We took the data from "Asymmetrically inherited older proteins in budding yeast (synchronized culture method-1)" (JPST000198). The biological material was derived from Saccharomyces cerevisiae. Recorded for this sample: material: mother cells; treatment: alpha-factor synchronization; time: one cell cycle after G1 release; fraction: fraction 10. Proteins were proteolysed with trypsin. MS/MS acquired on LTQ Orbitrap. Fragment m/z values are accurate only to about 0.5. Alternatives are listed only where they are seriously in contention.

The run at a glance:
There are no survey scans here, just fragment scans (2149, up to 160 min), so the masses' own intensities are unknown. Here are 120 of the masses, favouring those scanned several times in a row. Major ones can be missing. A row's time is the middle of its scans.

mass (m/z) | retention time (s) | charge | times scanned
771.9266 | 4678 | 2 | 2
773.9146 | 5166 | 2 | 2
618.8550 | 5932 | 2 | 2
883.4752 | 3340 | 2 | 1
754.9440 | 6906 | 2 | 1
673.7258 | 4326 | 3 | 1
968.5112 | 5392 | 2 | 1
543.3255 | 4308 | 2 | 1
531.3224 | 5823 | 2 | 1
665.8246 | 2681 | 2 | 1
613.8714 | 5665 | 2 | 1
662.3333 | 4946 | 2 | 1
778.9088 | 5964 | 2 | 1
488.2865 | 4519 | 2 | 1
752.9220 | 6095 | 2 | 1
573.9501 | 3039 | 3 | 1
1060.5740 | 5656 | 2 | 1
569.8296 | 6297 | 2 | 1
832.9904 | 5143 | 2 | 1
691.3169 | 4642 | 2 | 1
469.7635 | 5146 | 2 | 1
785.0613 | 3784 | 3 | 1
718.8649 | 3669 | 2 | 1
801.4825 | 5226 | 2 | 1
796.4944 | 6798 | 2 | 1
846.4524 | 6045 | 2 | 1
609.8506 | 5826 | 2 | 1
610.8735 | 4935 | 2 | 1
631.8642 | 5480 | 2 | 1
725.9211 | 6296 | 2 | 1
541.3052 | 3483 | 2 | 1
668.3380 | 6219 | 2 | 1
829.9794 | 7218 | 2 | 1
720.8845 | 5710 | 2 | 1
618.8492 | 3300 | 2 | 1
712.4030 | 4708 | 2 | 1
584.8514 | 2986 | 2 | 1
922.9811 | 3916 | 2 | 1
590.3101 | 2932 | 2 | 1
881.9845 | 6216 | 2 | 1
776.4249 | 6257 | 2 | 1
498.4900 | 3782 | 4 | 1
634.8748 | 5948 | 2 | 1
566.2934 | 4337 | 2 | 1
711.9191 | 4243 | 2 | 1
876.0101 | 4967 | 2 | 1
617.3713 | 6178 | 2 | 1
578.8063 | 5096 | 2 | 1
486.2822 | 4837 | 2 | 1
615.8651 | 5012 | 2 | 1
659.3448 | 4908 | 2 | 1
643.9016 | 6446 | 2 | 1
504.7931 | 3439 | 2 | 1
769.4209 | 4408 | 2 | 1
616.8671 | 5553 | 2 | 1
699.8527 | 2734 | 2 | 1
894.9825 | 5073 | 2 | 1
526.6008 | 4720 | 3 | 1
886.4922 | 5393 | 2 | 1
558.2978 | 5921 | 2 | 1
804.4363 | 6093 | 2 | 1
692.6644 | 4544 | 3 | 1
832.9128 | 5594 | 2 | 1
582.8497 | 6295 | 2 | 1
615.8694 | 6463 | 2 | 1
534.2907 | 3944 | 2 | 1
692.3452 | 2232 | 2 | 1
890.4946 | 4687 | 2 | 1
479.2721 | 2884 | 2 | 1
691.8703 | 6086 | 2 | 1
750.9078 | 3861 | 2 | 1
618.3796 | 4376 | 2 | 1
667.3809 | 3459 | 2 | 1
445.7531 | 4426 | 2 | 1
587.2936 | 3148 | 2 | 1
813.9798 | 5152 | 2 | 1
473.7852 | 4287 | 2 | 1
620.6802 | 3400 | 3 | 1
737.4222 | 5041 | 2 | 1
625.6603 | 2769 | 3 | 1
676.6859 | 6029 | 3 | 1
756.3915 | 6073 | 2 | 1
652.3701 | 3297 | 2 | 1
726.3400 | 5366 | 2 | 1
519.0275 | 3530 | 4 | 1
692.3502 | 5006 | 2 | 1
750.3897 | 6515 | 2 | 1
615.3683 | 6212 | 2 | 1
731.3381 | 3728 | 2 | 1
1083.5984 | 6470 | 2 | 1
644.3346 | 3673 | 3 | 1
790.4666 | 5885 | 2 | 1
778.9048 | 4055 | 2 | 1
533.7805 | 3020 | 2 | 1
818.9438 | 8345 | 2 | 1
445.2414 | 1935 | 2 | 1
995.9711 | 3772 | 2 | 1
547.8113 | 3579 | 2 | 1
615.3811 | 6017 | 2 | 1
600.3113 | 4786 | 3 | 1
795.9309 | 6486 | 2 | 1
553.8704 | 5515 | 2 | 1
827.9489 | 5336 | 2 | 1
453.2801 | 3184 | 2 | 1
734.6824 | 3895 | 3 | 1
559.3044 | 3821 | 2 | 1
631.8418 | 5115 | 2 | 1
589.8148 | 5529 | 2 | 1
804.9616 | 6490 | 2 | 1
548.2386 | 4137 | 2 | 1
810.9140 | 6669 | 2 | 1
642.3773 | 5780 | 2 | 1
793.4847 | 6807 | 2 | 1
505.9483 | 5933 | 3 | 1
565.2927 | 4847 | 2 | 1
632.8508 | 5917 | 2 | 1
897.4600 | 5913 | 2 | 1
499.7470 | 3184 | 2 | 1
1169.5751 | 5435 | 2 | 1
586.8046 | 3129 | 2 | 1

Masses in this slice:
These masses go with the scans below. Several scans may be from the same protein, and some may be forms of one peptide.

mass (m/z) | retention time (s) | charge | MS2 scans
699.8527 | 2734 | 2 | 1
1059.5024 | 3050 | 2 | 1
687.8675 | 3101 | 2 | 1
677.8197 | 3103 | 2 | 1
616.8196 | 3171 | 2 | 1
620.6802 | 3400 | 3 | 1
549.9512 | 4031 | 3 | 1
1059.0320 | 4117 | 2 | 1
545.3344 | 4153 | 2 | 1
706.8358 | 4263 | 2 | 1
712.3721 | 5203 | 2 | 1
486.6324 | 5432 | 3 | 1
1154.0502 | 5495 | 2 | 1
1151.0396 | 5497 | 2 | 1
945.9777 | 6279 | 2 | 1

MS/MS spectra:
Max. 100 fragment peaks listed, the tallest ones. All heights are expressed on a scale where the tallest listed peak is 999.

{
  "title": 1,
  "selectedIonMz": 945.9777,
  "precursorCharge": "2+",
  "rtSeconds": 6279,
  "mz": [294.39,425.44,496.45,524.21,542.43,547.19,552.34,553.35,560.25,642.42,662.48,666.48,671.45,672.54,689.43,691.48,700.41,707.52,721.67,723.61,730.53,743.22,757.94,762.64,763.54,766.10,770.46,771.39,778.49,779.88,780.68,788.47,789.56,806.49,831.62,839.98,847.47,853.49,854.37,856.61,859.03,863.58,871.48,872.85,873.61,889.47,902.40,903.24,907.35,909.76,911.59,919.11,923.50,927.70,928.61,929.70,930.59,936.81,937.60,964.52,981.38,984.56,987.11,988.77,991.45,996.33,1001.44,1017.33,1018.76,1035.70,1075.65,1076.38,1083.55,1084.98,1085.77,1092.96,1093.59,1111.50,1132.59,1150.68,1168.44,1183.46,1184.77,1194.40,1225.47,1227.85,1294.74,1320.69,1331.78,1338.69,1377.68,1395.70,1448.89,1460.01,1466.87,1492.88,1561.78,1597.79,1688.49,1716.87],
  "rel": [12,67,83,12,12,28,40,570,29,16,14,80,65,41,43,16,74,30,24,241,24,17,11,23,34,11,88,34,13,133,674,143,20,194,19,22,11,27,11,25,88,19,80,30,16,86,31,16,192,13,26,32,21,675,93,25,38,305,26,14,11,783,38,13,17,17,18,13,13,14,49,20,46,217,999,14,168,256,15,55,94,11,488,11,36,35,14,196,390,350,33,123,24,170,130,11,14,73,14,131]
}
Marked peaks: [(984.56, "b9"), (553.35, "b5"), (1338.69, "y12"), (936.81, "precursor-18^2"), (1320.69, "y12-18"), (907.35, "y8"), (1716.87, "b16"), (1466.87, "y13"), (859.03, "b16^2"), (889.47, "y8-18"), (666.48, "y5"), (425.44, "b4"), (853.49, "b8"), (1448.89, "y13-18"), (854.37, "b8 iso1")]
Interpretation: SVHTQSGRMGPSEPKHR, probability 90%
Source protein: Uncharacterized protein YML020W (YML020W, Q03722)

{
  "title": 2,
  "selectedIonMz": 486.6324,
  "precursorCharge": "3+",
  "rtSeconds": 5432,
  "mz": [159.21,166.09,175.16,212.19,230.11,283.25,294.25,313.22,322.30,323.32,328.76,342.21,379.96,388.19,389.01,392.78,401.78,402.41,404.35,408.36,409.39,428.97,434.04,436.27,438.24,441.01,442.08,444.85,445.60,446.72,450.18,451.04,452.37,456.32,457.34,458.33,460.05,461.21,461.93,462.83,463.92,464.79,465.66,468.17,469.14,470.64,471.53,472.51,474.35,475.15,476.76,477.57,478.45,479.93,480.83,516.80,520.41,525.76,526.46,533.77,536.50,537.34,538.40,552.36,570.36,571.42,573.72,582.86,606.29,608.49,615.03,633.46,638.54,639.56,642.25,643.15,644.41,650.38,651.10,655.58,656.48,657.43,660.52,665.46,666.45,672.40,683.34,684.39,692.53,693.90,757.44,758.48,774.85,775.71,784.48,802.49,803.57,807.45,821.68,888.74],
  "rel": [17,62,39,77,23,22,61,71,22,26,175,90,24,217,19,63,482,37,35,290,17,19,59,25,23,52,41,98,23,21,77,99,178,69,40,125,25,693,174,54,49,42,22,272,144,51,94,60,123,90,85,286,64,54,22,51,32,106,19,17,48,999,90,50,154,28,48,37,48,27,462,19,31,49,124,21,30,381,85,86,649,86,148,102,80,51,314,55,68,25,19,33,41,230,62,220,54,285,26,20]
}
Marked peaks: none
Interpretation: unidentified

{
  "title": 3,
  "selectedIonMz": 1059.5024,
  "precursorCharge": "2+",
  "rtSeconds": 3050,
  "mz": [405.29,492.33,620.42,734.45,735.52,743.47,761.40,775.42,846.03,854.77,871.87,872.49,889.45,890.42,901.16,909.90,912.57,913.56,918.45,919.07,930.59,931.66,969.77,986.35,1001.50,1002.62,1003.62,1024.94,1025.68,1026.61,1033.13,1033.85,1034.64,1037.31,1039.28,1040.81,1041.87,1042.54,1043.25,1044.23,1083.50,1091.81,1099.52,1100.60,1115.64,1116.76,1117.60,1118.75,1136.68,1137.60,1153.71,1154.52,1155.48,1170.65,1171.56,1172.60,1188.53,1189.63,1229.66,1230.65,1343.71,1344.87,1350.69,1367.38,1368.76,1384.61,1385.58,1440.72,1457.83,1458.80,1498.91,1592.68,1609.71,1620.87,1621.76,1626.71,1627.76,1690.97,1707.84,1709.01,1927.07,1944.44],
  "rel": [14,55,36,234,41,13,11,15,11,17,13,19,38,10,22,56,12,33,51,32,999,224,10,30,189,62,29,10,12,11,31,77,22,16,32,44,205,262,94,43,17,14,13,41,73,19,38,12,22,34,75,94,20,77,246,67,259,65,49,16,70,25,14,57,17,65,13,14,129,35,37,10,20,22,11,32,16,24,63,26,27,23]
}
Marked peaks: [(1001.50, "b9-17"), (1457.83, "b13"), (1170.65, "y11-17"), (1343.71, "b12"), (1002.62, "b9-17 iso1"), (1100.60, "y10"), (1458.80, "b13 iso1"), (913.56, "b8-18"), (1927.07, "y18-18"), (1344.87, "b12 iso1")]
Interpretation: [+42.0106]-MGDLTEELSIPDNAQDLSK, probability 40%
Source protein: Nucleolar pre-ribosomal-associated protein 2 (URB2, P47108), if the peptide is right

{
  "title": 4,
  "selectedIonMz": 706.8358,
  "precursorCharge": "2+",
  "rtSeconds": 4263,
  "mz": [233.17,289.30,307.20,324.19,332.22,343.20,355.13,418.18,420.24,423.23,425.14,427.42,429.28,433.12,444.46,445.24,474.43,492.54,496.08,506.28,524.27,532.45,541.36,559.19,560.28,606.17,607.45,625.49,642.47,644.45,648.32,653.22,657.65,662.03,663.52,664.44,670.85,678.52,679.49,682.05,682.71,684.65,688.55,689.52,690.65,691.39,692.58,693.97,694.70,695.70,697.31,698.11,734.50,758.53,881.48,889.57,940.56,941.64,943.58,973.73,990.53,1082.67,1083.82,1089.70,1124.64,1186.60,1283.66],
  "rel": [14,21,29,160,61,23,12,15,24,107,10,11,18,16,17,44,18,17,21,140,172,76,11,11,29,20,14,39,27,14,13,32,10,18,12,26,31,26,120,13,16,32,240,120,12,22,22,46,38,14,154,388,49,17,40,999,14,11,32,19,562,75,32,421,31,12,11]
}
Marked peaks: [(889.57, "y7"), (990.53, "y8"), (1089.70, "y9"), (698.11, "precursor-18^2"), (524.27, "b4"), (324.19, "b2"), (506.28, "b4-18"), (679.49, "y5"), (423.23, "b3"), (532.45, "y4"), (734.50, "b6"), (445.24, "y7^2"), (881.48, "b7"), (625.49, "y10^2"), (1124.64, "b9"), (307.20, "b2-17"), (496.08, "y8^2"), (289.30, "y2")]
Interpretation: YC[+57.0215]VTPIFNENR, probability 99%
Source protein: Probable tubulin--tyrosine ligase PBY1 (PBY1, P38254)

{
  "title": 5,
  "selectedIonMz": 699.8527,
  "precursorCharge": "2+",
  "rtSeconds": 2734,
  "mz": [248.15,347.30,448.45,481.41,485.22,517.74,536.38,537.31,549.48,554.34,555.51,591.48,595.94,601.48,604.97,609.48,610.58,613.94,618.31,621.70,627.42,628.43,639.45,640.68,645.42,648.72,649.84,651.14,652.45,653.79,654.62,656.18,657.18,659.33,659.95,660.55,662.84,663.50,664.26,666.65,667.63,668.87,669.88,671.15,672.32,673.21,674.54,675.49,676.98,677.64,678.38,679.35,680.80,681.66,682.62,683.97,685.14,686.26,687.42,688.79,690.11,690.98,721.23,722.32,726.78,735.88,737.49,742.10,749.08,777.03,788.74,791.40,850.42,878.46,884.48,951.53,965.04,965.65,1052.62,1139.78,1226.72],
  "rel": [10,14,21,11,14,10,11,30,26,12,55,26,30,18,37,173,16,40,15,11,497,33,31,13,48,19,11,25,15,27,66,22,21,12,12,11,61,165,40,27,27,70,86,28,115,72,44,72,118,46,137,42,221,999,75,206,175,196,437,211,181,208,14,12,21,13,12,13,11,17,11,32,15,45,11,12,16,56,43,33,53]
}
Marked peaks: [(690.98, "precursor-18^2"), (678.38, "y6"), (965.65, "y9"), (1226.72, "y12"), (878.46, "y8"), (679.35, "y6 iso1"), (613.94, "y12^2"), (1139.78, "y11"), (791.40, "y7"), (549.48, "y5"), (448.45, "y4")]
Interpretation: TASSSSSIETTVTK, probability 90%
Source protein: Bud site selection protein 6 (BUD6, P41697)

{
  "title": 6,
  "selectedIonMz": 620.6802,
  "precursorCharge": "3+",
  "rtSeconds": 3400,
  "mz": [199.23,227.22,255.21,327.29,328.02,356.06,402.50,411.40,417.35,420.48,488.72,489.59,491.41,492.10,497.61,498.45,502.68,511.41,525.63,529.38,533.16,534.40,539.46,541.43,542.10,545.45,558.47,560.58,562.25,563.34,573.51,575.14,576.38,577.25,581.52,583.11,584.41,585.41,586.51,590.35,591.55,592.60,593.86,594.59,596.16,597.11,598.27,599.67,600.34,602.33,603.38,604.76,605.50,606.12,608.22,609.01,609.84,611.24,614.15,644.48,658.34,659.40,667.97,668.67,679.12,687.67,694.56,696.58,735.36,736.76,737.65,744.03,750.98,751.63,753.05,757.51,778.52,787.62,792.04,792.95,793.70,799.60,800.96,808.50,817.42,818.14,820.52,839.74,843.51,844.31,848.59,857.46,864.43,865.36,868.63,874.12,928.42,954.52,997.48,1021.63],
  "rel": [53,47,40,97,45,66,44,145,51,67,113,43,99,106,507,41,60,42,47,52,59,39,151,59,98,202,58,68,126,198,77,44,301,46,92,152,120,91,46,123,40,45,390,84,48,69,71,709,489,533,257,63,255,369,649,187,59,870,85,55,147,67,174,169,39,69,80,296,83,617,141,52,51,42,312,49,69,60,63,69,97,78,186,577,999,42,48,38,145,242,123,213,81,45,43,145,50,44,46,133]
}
Marked peaks: [(817.42, "y14^2"), (599.67, "y10^2"), (753.05, "y13^2"), (696.58, "y12^2"), (857.46, "b15^2"), (545.45, "y14^3"), (800.96, "b14^2"), (667.97, "y11^2"), (583.11, "y15^3"), (874.12, "y15^2"), (1021.63, "b9"), (848.59, "b15-18^2"), (542.10, "y9^2"), (573.51, "y5"), (778.52, "b7"), (644.48, "b11^2"), (199.23, "a2"), (227.22, "b2"), (954.52, "y8"), (511.41, "b9^2")]
Interpretation: IIELGHDKDEHTIVIK, probability 99%
Source protein: Prefoldin subunit 2 (GIM4, P40005)

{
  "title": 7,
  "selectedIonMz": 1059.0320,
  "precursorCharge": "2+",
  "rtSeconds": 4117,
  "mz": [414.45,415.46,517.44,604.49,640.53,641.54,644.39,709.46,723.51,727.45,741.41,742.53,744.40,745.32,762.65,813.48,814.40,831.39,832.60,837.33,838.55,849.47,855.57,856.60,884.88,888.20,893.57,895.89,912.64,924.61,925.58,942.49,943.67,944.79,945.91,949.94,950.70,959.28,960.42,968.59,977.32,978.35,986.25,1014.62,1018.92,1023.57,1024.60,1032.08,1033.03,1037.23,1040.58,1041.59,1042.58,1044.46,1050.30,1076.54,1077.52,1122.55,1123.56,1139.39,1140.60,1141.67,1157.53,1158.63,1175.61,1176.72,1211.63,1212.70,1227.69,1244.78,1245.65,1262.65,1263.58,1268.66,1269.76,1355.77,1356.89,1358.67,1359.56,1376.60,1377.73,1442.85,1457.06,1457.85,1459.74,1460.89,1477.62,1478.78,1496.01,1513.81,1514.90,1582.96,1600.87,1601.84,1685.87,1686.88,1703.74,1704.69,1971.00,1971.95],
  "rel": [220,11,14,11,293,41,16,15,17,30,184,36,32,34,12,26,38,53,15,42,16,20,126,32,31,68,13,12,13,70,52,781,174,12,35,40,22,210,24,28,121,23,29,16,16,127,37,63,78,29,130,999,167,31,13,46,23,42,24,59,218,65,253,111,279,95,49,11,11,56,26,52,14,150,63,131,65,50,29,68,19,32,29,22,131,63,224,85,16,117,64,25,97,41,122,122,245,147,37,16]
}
Marked peaks: [(1041.59, "y10"), (942.49, "y9"), (640.53, "y6"), (1175.61, "b13"), (1157.53, "b13-18"), (1703.74, "b18"), (1477.62, "b16"), (414.45, "y4"), (1140.60, "y11"), (959.28, "y20^2"), (741.41, "y7"), (943.67, "y9 iso1"), (1042.58, "y10 iso1"), (1268.66, "y13"), (1704.69, "b18 iso1"), (1459.74, "b16-18"), (1355.77, "y14"), (1023.57, "y10-18"), (855.57, "y8"), (1686.88, "b18-18 iso1"), (1685.87, "b18-18"), (977.32, "b11"), (1513.81, "y16"), (1158.63, "b13-18 iso1"), (1600.87, "y17"), (1176.72, "b13 iso1"), (1478.78, "b16 iso1"), (1376.60, "b15"), (1356.89, "y14 iso1"), (1141.67, "y11 iso1"), (1514.90, "y16 iso1"), (1269.76, "y13 iso1"), (1460.89, "b16-18 iso1"), (831.39, "b9-18"), (1262.65, "b14"), (1358.67, "b15-18"), (1211.63, "y12"), (1076.54, "b12"), (1122.55, "y11-18"), (641.54, "y6 iso1"), (1601.84, "y17 iso1"), (1971.00, "b21"), (742.53, "y7 iso1"), (745.32, "b8-17"), (856.60, "y8 iso1"), (744.40, "b8-18"), (1582.96, "y17-18"), (1077.52, "b12 iso1"), (978.35, "b11 iso1"), (1377.73, "b15 iso1"), (1971.95, "b21 iso1"), (1263.58, "b14 iso1"), (415.46, "y4 iso1"), (1212.70, "y12 iso1")]
Interpretation: SIMNASGTSGAVVSNTPEPGLK, probability 99%
Source protein: Phosphopantothenoylcysteine decarboxylase subunit VHS3 (VHS3, Q08438)

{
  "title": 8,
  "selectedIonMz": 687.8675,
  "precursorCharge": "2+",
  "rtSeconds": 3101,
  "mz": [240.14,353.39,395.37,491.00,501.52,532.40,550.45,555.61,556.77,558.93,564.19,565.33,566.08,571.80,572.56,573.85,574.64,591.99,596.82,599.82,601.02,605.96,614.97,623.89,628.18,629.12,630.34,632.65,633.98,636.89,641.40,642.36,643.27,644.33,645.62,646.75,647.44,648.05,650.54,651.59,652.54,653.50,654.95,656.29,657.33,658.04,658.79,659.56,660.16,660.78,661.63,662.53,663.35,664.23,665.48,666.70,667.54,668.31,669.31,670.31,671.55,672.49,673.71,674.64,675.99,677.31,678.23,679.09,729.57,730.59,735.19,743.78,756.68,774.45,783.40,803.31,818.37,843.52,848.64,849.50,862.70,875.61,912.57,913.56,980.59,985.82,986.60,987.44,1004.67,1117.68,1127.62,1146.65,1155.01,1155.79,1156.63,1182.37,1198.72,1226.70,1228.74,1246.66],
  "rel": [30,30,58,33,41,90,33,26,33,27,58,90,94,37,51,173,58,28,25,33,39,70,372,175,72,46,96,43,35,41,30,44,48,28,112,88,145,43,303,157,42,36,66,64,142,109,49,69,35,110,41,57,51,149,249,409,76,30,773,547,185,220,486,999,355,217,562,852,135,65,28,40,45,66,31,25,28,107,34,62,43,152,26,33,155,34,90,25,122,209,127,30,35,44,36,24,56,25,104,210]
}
Marked peaks: [(679.09, "precursor-18^2"), (614.97, "b10^2 or y10-18^2"), (1246.66, "y10"), (1117.68, "y9"), (623.89, "y10^2"), (980.59, "b8"), (875.61, "y7"), (1127.62, "b9"), (1004.67, "y8"), (645.62, "y5"), (843.52, "b7"), (1228.74, "b10"), (532.40, "y4"), (986.60, "y8-18"), (774.45, "y6"), (395.37, "y3"), (240.14, "b2-18"), (353.39, "b3-18"), (987.44, "y8-18 iso1")]
Interpretation: KEIETEIHFTK, probability 99%
Source protein: Prolyl 3,4-dihydroxylase TPA1 (TPA1, P40032)

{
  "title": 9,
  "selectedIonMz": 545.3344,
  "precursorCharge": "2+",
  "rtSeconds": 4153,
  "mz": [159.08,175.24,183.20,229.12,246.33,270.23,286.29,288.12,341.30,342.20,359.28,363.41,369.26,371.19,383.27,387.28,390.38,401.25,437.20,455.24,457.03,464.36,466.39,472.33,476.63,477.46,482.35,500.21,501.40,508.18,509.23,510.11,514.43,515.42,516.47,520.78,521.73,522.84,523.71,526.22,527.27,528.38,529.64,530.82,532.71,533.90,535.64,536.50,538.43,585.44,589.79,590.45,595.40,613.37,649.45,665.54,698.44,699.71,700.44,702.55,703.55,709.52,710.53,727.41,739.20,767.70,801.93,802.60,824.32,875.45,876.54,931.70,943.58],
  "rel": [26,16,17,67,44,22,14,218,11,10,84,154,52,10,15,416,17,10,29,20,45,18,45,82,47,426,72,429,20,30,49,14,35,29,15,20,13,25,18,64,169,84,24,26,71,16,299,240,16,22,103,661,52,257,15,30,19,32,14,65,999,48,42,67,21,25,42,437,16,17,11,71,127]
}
Marked peaks: [(703.55, "y6"), (590.45, "y5"), (802.60, "y7"), (500.21, "b5"), (477.46, "y4"), (387.28, "b4"), (613.37, "b6"), (288.12, "b3"), (363.41, "y3"), (359.28, "a4"), (472.33, "a5"), (482.35, "b5-18"), (931.70, "y8"), (727.41, "b7"), (369.26, "b4-18"), (595.40, "b6-18"), (709.52, "b7-18"), (466.39, "y8^2"), (159.08, "b2"), (585.44, "a6"), (270.23, "b3-18"), (501.40, "b5 iso1")]
Interpretation: TGEVIINPLK[+6.0201], probability 99%
Source protein: Valine--tRNA ligase, mitochondrial (VAS1, P07806)

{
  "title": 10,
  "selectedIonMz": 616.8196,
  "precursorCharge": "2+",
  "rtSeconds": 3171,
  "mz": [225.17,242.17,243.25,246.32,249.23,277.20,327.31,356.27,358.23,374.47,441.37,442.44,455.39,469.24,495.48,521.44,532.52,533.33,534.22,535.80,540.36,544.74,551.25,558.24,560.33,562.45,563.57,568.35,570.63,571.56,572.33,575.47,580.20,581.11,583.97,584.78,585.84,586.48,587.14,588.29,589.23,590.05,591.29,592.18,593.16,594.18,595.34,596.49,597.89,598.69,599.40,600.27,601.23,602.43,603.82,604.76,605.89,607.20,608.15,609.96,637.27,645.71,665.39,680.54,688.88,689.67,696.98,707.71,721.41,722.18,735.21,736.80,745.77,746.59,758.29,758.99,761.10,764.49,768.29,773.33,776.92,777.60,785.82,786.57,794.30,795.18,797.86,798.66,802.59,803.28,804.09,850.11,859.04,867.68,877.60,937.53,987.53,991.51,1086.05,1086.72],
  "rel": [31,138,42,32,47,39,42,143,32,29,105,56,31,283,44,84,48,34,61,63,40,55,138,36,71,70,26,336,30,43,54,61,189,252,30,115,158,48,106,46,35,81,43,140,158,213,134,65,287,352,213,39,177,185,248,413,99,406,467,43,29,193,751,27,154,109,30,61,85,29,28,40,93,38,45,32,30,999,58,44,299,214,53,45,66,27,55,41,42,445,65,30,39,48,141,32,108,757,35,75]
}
Marked peaks: [(764.49, "y7"), (991.51, "y9"), (665.39, "y6"), (568.35, "b5"), (469.24, "b4"), (356.27, "b3"), (877.60, "y8"), (551.25, "b5-17 or y10-18^2"), (242.17, "b2"), (987.53, "b9"), (441.37, "a4"), (521.44, "y4"), (246.32, "y2"), (225.17, "b2-17")]
Interpretation: IQNIVGSC[+57.0215]DVK, probability 99%
Source protein: TATA-box-binding protein (SPT15, P13393)

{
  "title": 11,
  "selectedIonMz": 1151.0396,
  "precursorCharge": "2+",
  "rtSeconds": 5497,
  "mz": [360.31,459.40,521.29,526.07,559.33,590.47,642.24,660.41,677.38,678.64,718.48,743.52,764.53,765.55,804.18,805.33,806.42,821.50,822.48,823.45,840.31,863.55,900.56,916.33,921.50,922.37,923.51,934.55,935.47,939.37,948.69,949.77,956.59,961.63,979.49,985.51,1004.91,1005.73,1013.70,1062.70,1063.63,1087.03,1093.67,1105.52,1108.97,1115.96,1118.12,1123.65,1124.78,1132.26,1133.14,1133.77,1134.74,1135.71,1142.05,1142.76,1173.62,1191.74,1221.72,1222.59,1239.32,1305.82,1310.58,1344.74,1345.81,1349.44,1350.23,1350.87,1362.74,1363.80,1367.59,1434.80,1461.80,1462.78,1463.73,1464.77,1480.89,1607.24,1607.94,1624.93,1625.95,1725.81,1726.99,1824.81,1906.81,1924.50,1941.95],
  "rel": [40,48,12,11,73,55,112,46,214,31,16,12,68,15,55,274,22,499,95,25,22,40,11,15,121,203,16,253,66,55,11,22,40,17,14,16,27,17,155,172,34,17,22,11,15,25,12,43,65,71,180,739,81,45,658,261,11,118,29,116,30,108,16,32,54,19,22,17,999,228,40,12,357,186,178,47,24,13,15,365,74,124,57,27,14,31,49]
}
Marked peaks: [(1362.74, "y13"), (1142.05, "precursor-18^2"), (821.50, "y8"), (1624.93, "y15"), (1461.80, "y14"), (934.55, "y9"), (1363.80, "y13 iso1"), (677.38, "b6 or y6"), (922.37, "b8-17"), (1062.70, "y10"), (1013.70, "y19^2"), (1725.81, "y16"), (921.50, "b8-18"), (1191.74, "y11"), (1222.59, "b11-17"), (1305.82, "y12"), (1625.95, "y15 iso1"), (559.33, "b5-17"), (764.53, "y7"), (935.47, "y9 iso1"), (1726.99, "y16 iso1"), (590.47, "y5"), (939.37, "b8"), (1345.81, "y13-17"), (1941.95, "b18"), (459.40, "y4"), (360.31, "y3"), (956.59, "y17^2"), (863.55, "y16^2"), (1367.59, "b12"), (1063.63, "y10 iso1"), (1344.74, "y13-18"), (1221.72, "b11-18"), (1824.81, "b17-18"), (1480.89, "b13"), (840.31, "b7"), (1093.67, "b10-17"), (923.51, "b8-17 iso1"), (765.55, "y7 iso1")]
Interpretation: QFGGWTYVGNEQLGSSMVQGR, probability 99%
Source protein: Serine/threonine-protein kinase YPK1 (YPK1, P12688)

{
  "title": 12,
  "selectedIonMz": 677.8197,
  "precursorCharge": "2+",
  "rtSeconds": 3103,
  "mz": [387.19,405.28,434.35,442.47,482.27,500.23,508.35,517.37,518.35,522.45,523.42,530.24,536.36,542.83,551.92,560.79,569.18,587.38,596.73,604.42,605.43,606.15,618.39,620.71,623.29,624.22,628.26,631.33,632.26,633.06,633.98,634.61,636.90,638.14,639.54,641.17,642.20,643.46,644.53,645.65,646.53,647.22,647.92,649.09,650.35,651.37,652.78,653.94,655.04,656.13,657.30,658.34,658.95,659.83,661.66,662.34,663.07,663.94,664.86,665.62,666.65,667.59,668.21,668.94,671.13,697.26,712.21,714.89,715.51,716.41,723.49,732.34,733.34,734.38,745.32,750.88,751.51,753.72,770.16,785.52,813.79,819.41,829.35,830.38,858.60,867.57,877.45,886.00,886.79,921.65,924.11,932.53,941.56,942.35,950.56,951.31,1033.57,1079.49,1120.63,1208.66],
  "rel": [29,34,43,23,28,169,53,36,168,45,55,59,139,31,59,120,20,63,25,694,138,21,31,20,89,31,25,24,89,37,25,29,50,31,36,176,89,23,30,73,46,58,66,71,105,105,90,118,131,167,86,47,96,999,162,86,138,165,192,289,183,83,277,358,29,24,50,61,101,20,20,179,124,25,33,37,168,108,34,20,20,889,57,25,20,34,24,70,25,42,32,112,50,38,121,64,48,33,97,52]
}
Marked peaks: [(819.41, "y7"), (604.42, "y5"), (668.94, "precursor-18^2"), (732.34, "y6"), (518.35, "b5-18"), (751.51, "b7"), (536.36, "b5"), (605.43, "y5 iso1"), (560.79, "y10^2"), (932.53, "y8"), (1120.63, "y10"), (623.29, "b6"), (1208.66, "b11"), (1033.57, "y9"), (405.28, "b4-18"), (1079.49, "b10"), (624.22, "b6 iso1")]
Interpretation: SFSTISQPC[+57.0215]AEK, probability 99%
Source protein: Nucleolar pre-ribosomal-associated protein 2 (URB2, P47108)

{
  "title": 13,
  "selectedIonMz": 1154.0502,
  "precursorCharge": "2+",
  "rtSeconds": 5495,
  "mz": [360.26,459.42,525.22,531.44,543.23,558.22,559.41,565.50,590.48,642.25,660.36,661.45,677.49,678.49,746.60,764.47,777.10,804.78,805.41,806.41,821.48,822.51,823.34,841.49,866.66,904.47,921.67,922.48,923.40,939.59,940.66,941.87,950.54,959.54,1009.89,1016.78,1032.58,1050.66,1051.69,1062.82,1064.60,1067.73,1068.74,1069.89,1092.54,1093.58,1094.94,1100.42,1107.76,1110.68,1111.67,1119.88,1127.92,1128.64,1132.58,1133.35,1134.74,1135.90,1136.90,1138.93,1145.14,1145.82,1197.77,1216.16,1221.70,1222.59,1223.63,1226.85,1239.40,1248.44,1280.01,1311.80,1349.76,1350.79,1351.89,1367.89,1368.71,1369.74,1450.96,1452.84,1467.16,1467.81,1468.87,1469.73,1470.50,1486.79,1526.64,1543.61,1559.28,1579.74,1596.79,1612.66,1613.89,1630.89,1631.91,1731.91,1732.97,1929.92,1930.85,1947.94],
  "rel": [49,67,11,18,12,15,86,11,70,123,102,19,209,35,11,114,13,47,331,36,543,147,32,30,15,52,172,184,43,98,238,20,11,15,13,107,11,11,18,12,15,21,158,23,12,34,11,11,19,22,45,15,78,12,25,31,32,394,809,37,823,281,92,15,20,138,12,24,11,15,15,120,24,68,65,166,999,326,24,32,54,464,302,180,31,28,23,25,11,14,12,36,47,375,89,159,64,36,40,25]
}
Relative to scan 11, this peptide measures about 6.02 Da heavier. Shared peaks include that scan's b8 and b12. Moved by the same mass: that scan's y9 to 940.66, y10 to 1068.74, y11 to 1197.77, y12 to 1311.80, y13 to 1368.71.
Marked peaks: [(1368.71, "y13"), (1145.14, "precursor-18^2"), (1467.81, "y14"), (1630.89, "y15"), (1369.74, "y13 iso1"), (1468.87, "y14 iso1"), (940.66, "y9"), (677.49, "b6"), (922.48, "b8-17"), (921.67, "b8-18"), (1367.89, "b12"), (1731.91, "y16"), (1068.74, "y10"), (1222.59, "b11-17"), (1311.80, "y12"), (1016.78, "y19^2"), (660.36, "b6-17"), (939.59, "b8"), (1197.77, "y11"), (1631.91, "y15 iso1"), (559.41, "b5-17"), (590.48, "y11-18^2"), (1732.97, "y16 iso1"), (1613.89, "y15-17"), (923.40, "b8-17 iso1"), (678.49, "b6 iso1"), (1093.58, "b10-17"), (1452.84, "a13"), (1450.96, "y14-17"), (1349.76, "b12-18"), (1069.89, "y10 iso1"), (1110.68, "b10"), (1221.70, "b11-18"), (661.45, "b6-17 iso1"), (1223.63, "b11-17 iso1")]
Interpretation: QFGGWTYVGNEQLGSSMVQGR[+6.0201], probability 99%
Source protein: Serine/threonine-protein kinase YPK1 (YPK1, P12688)

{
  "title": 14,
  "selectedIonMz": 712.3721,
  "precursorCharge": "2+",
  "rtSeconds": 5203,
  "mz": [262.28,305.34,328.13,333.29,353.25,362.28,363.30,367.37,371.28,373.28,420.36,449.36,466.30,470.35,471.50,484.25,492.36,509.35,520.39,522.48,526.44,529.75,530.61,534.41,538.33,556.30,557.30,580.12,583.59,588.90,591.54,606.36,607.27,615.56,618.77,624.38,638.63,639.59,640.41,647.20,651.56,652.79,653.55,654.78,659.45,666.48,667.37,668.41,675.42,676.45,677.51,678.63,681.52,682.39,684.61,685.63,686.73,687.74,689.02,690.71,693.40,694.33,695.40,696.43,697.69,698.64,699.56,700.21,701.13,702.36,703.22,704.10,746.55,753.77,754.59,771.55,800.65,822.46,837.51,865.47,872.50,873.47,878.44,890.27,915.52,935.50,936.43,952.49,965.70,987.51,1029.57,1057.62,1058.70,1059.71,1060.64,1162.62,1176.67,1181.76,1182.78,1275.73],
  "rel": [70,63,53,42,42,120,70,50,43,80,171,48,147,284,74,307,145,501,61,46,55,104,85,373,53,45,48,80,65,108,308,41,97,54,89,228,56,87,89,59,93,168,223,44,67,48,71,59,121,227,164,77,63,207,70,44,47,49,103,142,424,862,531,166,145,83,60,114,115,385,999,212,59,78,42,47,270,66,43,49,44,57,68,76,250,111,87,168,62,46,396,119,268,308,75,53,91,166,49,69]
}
Marked peaks: none
Interpretation: unknown

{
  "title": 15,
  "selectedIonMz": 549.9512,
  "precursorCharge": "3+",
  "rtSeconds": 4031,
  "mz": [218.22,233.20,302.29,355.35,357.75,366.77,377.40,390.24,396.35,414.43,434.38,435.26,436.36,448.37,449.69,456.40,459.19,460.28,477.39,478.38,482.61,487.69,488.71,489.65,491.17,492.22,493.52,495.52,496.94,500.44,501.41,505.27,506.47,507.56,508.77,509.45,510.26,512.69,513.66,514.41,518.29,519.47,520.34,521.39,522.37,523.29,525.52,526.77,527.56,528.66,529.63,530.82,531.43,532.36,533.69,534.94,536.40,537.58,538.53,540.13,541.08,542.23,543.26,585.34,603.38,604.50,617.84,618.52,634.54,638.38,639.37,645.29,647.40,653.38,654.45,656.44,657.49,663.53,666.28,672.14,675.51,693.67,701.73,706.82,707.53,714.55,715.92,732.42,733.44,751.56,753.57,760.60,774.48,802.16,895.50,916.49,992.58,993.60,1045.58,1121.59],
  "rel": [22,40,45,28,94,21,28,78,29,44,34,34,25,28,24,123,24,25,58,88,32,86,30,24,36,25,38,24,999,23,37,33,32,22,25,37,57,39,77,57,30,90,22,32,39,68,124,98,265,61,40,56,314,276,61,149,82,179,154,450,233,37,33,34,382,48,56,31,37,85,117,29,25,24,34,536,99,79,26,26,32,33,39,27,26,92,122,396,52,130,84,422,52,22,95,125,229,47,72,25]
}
Marked peaks: [(496.94, "y8^2"), (656.44, "b6"), (760.60, "y13^2"), (732.42, "y6"), (603.38, "y5"), (992.58, "y8"), (751.56, "b13^2 or y13-18^2"), (916.49, "b8"), (456.40, "y4"), (715.92, "b12^2"), (639.37, "b6-17"), (657.49, "b6 iso1"), (895.50, "y7"), (638.38, "b6-18 or b11-18^2"), (753.57, "b7"), (1045.58, "b9"), (523.29, "b9^2"), (617.84, "y10^2"), (733.44, "y6 iso1"), (604.50, "y5 iso1"), (993.60, "y8 iso1"), (585.34, "y5-18"), (675.51, "y11^2"), (355.35, "y3"), (448.37, "y7^2"), (647.40, "b11^2"), (1121.59, "y9"), (218.22, "y2")]
Interpretation: KGLDIEPYEFTHAK, probability 99%
Source protein: F-actin-capping protein subunit alpha (CAP1, P28495)

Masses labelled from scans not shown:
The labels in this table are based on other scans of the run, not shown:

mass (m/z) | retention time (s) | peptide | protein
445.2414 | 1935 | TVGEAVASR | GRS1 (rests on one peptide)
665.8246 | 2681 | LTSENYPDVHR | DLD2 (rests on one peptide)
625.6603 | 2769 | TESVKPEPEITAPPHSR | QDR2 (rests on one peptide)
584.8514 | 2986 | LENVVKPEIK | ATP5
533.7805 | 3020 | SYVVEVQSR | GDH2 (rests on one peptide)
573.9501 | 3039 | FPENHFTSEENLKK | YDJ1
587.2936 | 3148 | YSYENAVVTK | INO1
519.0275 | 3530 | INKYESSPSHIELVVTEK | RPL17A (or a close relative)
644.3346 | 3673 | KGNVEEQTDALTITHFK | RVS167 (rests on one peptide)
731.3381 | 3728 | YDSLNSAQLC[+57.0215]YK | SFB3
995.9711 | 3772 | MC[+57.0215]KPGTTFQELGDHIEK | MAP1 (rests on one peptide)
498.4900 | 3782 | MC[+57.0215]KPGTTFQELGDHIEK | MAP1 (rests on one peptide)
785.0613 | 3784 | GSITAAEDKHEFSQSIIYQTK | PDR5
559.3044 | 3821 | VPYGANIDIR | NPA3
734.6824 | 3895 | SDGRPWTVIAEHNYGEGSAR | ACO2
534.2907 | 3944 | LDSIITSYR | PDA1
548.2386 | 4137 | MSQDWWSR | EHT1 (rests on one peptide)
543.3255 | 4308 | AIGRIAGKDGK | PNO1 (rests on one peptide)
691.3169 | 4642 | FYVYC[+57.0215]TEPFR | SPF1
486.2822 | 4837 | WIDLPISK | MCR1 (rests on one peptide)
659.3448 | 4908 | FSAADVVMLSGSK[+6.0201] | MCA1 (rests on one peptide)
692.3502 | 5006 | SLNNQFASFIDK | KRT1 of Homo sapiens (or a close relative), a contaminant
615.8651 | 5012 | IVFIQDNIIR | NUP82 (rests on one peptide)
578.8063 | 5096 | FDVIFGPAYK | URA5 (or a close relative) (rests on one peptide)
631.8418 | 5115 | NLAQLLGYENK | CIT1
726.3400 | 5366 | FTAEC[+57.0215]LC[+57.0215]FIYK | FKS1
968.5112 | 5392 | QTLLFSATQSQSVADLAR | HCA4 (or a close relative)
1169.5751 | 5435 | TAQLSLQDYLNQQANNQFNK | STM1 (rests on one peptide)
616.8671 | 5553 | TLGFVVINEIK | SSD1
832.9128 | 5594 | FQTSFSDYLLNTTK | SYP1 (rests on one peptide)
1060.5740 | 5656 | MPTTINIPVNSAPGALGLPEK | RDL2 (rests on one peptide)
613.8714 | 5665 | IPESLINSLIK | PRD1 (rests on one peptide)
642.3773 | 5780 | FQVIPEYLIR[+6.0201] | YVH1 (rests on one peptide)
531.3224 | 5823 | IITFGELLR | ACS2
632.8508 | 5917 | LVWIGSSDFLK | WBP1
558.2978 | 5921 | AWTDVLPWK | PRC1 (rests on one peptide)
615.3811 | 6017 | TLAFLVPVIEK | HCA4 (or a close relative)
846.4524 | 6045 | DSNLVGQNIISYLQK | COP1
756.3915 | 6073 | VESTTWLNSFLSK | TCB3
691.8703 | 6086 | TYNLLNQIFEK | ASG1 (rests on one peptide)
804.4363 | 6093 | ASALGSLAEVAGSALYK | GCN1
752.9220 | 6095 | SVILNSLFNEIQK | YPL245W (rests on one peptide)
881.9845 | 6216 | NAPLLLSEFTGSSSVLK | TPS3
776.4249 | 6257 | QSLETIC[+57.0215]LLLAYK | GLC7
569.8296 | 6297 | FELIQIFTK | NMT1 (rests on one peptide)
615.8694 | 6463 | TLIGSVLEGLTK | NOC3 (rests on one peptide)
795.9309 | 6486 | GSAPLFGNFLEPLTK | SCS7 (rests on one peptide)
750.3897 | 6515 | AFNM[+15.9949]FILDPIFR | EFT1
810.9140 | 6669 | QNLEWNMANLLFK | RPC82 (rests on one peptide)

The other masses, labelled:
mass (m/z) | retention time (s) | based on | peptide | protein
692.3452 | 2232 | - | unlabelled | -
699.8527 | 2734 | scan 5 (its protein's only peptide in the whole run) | TASSSSSIETTVTK | BUD6 (rests on one peptide)
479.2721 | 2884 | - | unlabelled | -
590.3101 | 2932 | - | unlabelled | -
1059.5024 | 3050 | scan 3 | [+42.0106]-MGDLTEELSIPDNAQDLSK (only a guess) | URB2, if the peptide is right
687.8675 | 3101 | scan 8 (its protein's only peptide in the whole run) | KEIETEIHFTK | TPA1 (rests on one peptide)
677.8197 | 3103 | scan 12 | SFSTISQPC[+57.0215]AEK | URB2
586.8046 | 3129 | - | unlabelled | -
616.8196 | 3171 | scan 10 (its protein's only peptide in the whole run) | IQNIVGSC[+57.0215]DVK | SPT15 (rests on one peptide)
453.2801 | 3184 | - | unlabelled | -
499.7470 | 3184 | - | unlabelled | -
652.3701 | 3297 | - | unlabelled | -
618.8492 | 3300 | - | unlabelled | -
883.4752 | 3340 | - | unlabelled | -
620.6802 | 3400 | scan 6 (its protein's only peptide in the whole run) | IIELGHDKDEHTIVIK | GIM4 (rests on one peptide)
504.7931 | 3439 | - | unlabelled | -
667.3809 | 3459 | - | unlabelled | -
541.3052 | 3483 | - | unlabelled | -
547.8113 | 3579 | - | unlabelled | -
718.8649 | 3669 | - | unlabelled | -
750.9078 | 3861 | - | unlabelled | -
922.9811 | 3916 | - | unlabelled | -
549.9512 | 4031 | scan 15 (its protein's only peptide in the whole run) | KGLDIEPYEFTHAK | CAP1 (rests on one peptide)
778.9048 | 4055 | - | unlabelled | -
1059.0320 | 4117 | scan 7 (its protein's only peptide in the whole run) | SIMNASGTSGAVVSNTPEPGLK | VHS3 (rests on one peptide)
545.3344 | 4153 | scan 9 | TGEVIINPLK[+6.0201] | VAS1
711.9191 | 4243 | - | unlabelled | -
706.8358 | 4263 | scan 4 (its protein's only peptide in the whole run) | YC[+57.0215]VTPIFNENR | PBY1 (rests on one peptide)
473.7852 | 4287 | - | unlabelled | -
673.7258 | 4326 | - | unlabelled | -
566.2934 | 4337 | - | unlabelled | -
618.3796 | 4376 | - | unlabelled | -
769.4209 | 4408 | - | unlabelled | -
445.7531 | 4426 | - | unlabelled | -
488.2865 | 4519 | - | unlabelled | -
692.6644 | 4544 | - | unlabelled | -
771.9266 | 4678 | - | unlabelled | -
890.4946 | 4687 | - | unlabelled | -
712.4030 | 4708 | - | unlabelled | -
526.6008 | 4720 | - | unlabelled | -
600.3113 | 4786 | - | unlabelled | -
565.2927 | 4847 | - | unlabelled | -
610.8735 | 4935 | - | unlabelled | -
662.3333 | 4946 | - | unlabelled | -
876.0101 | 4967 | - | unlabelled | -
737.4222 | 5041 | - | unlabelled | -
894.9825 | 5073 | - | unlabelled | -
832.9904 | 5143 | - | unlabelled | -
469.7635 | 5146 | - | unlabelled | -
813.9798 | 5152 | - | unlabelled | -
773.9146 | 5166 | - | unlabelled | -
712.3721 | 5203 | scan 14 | unlabelled | -
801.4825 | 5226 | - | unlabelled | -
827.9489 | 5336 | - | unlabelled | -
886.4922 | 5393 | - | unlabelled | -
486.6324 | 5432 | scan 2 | unlabelled | -
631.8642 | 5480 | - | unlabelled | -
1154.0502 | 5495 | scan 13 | QFGGWTYVGNEQLGSSMVQGR[+6.0201] | YPK1
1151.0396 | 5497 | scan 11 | QFGGWTYVGNEQLGSSMVQGR | YPK1
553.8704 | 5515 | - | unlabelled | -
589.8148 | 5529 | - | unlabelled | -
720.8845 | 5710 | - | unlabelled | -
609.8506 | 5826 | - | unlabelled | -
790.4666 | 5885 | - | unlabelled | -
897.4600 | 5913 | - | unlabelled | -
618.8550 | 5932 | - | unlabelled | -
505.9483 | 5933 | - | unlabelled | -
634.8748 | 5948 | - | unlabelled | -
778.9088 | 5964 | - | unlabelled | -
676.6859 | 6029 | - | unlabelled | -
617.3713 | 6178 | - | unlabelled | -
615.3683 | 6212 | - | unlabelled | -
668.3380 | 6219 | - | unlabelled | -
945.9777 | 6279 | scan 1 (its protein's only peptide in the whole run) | SVHTQSGRMGPSEPKHR | YML020W (rests on one peptide)
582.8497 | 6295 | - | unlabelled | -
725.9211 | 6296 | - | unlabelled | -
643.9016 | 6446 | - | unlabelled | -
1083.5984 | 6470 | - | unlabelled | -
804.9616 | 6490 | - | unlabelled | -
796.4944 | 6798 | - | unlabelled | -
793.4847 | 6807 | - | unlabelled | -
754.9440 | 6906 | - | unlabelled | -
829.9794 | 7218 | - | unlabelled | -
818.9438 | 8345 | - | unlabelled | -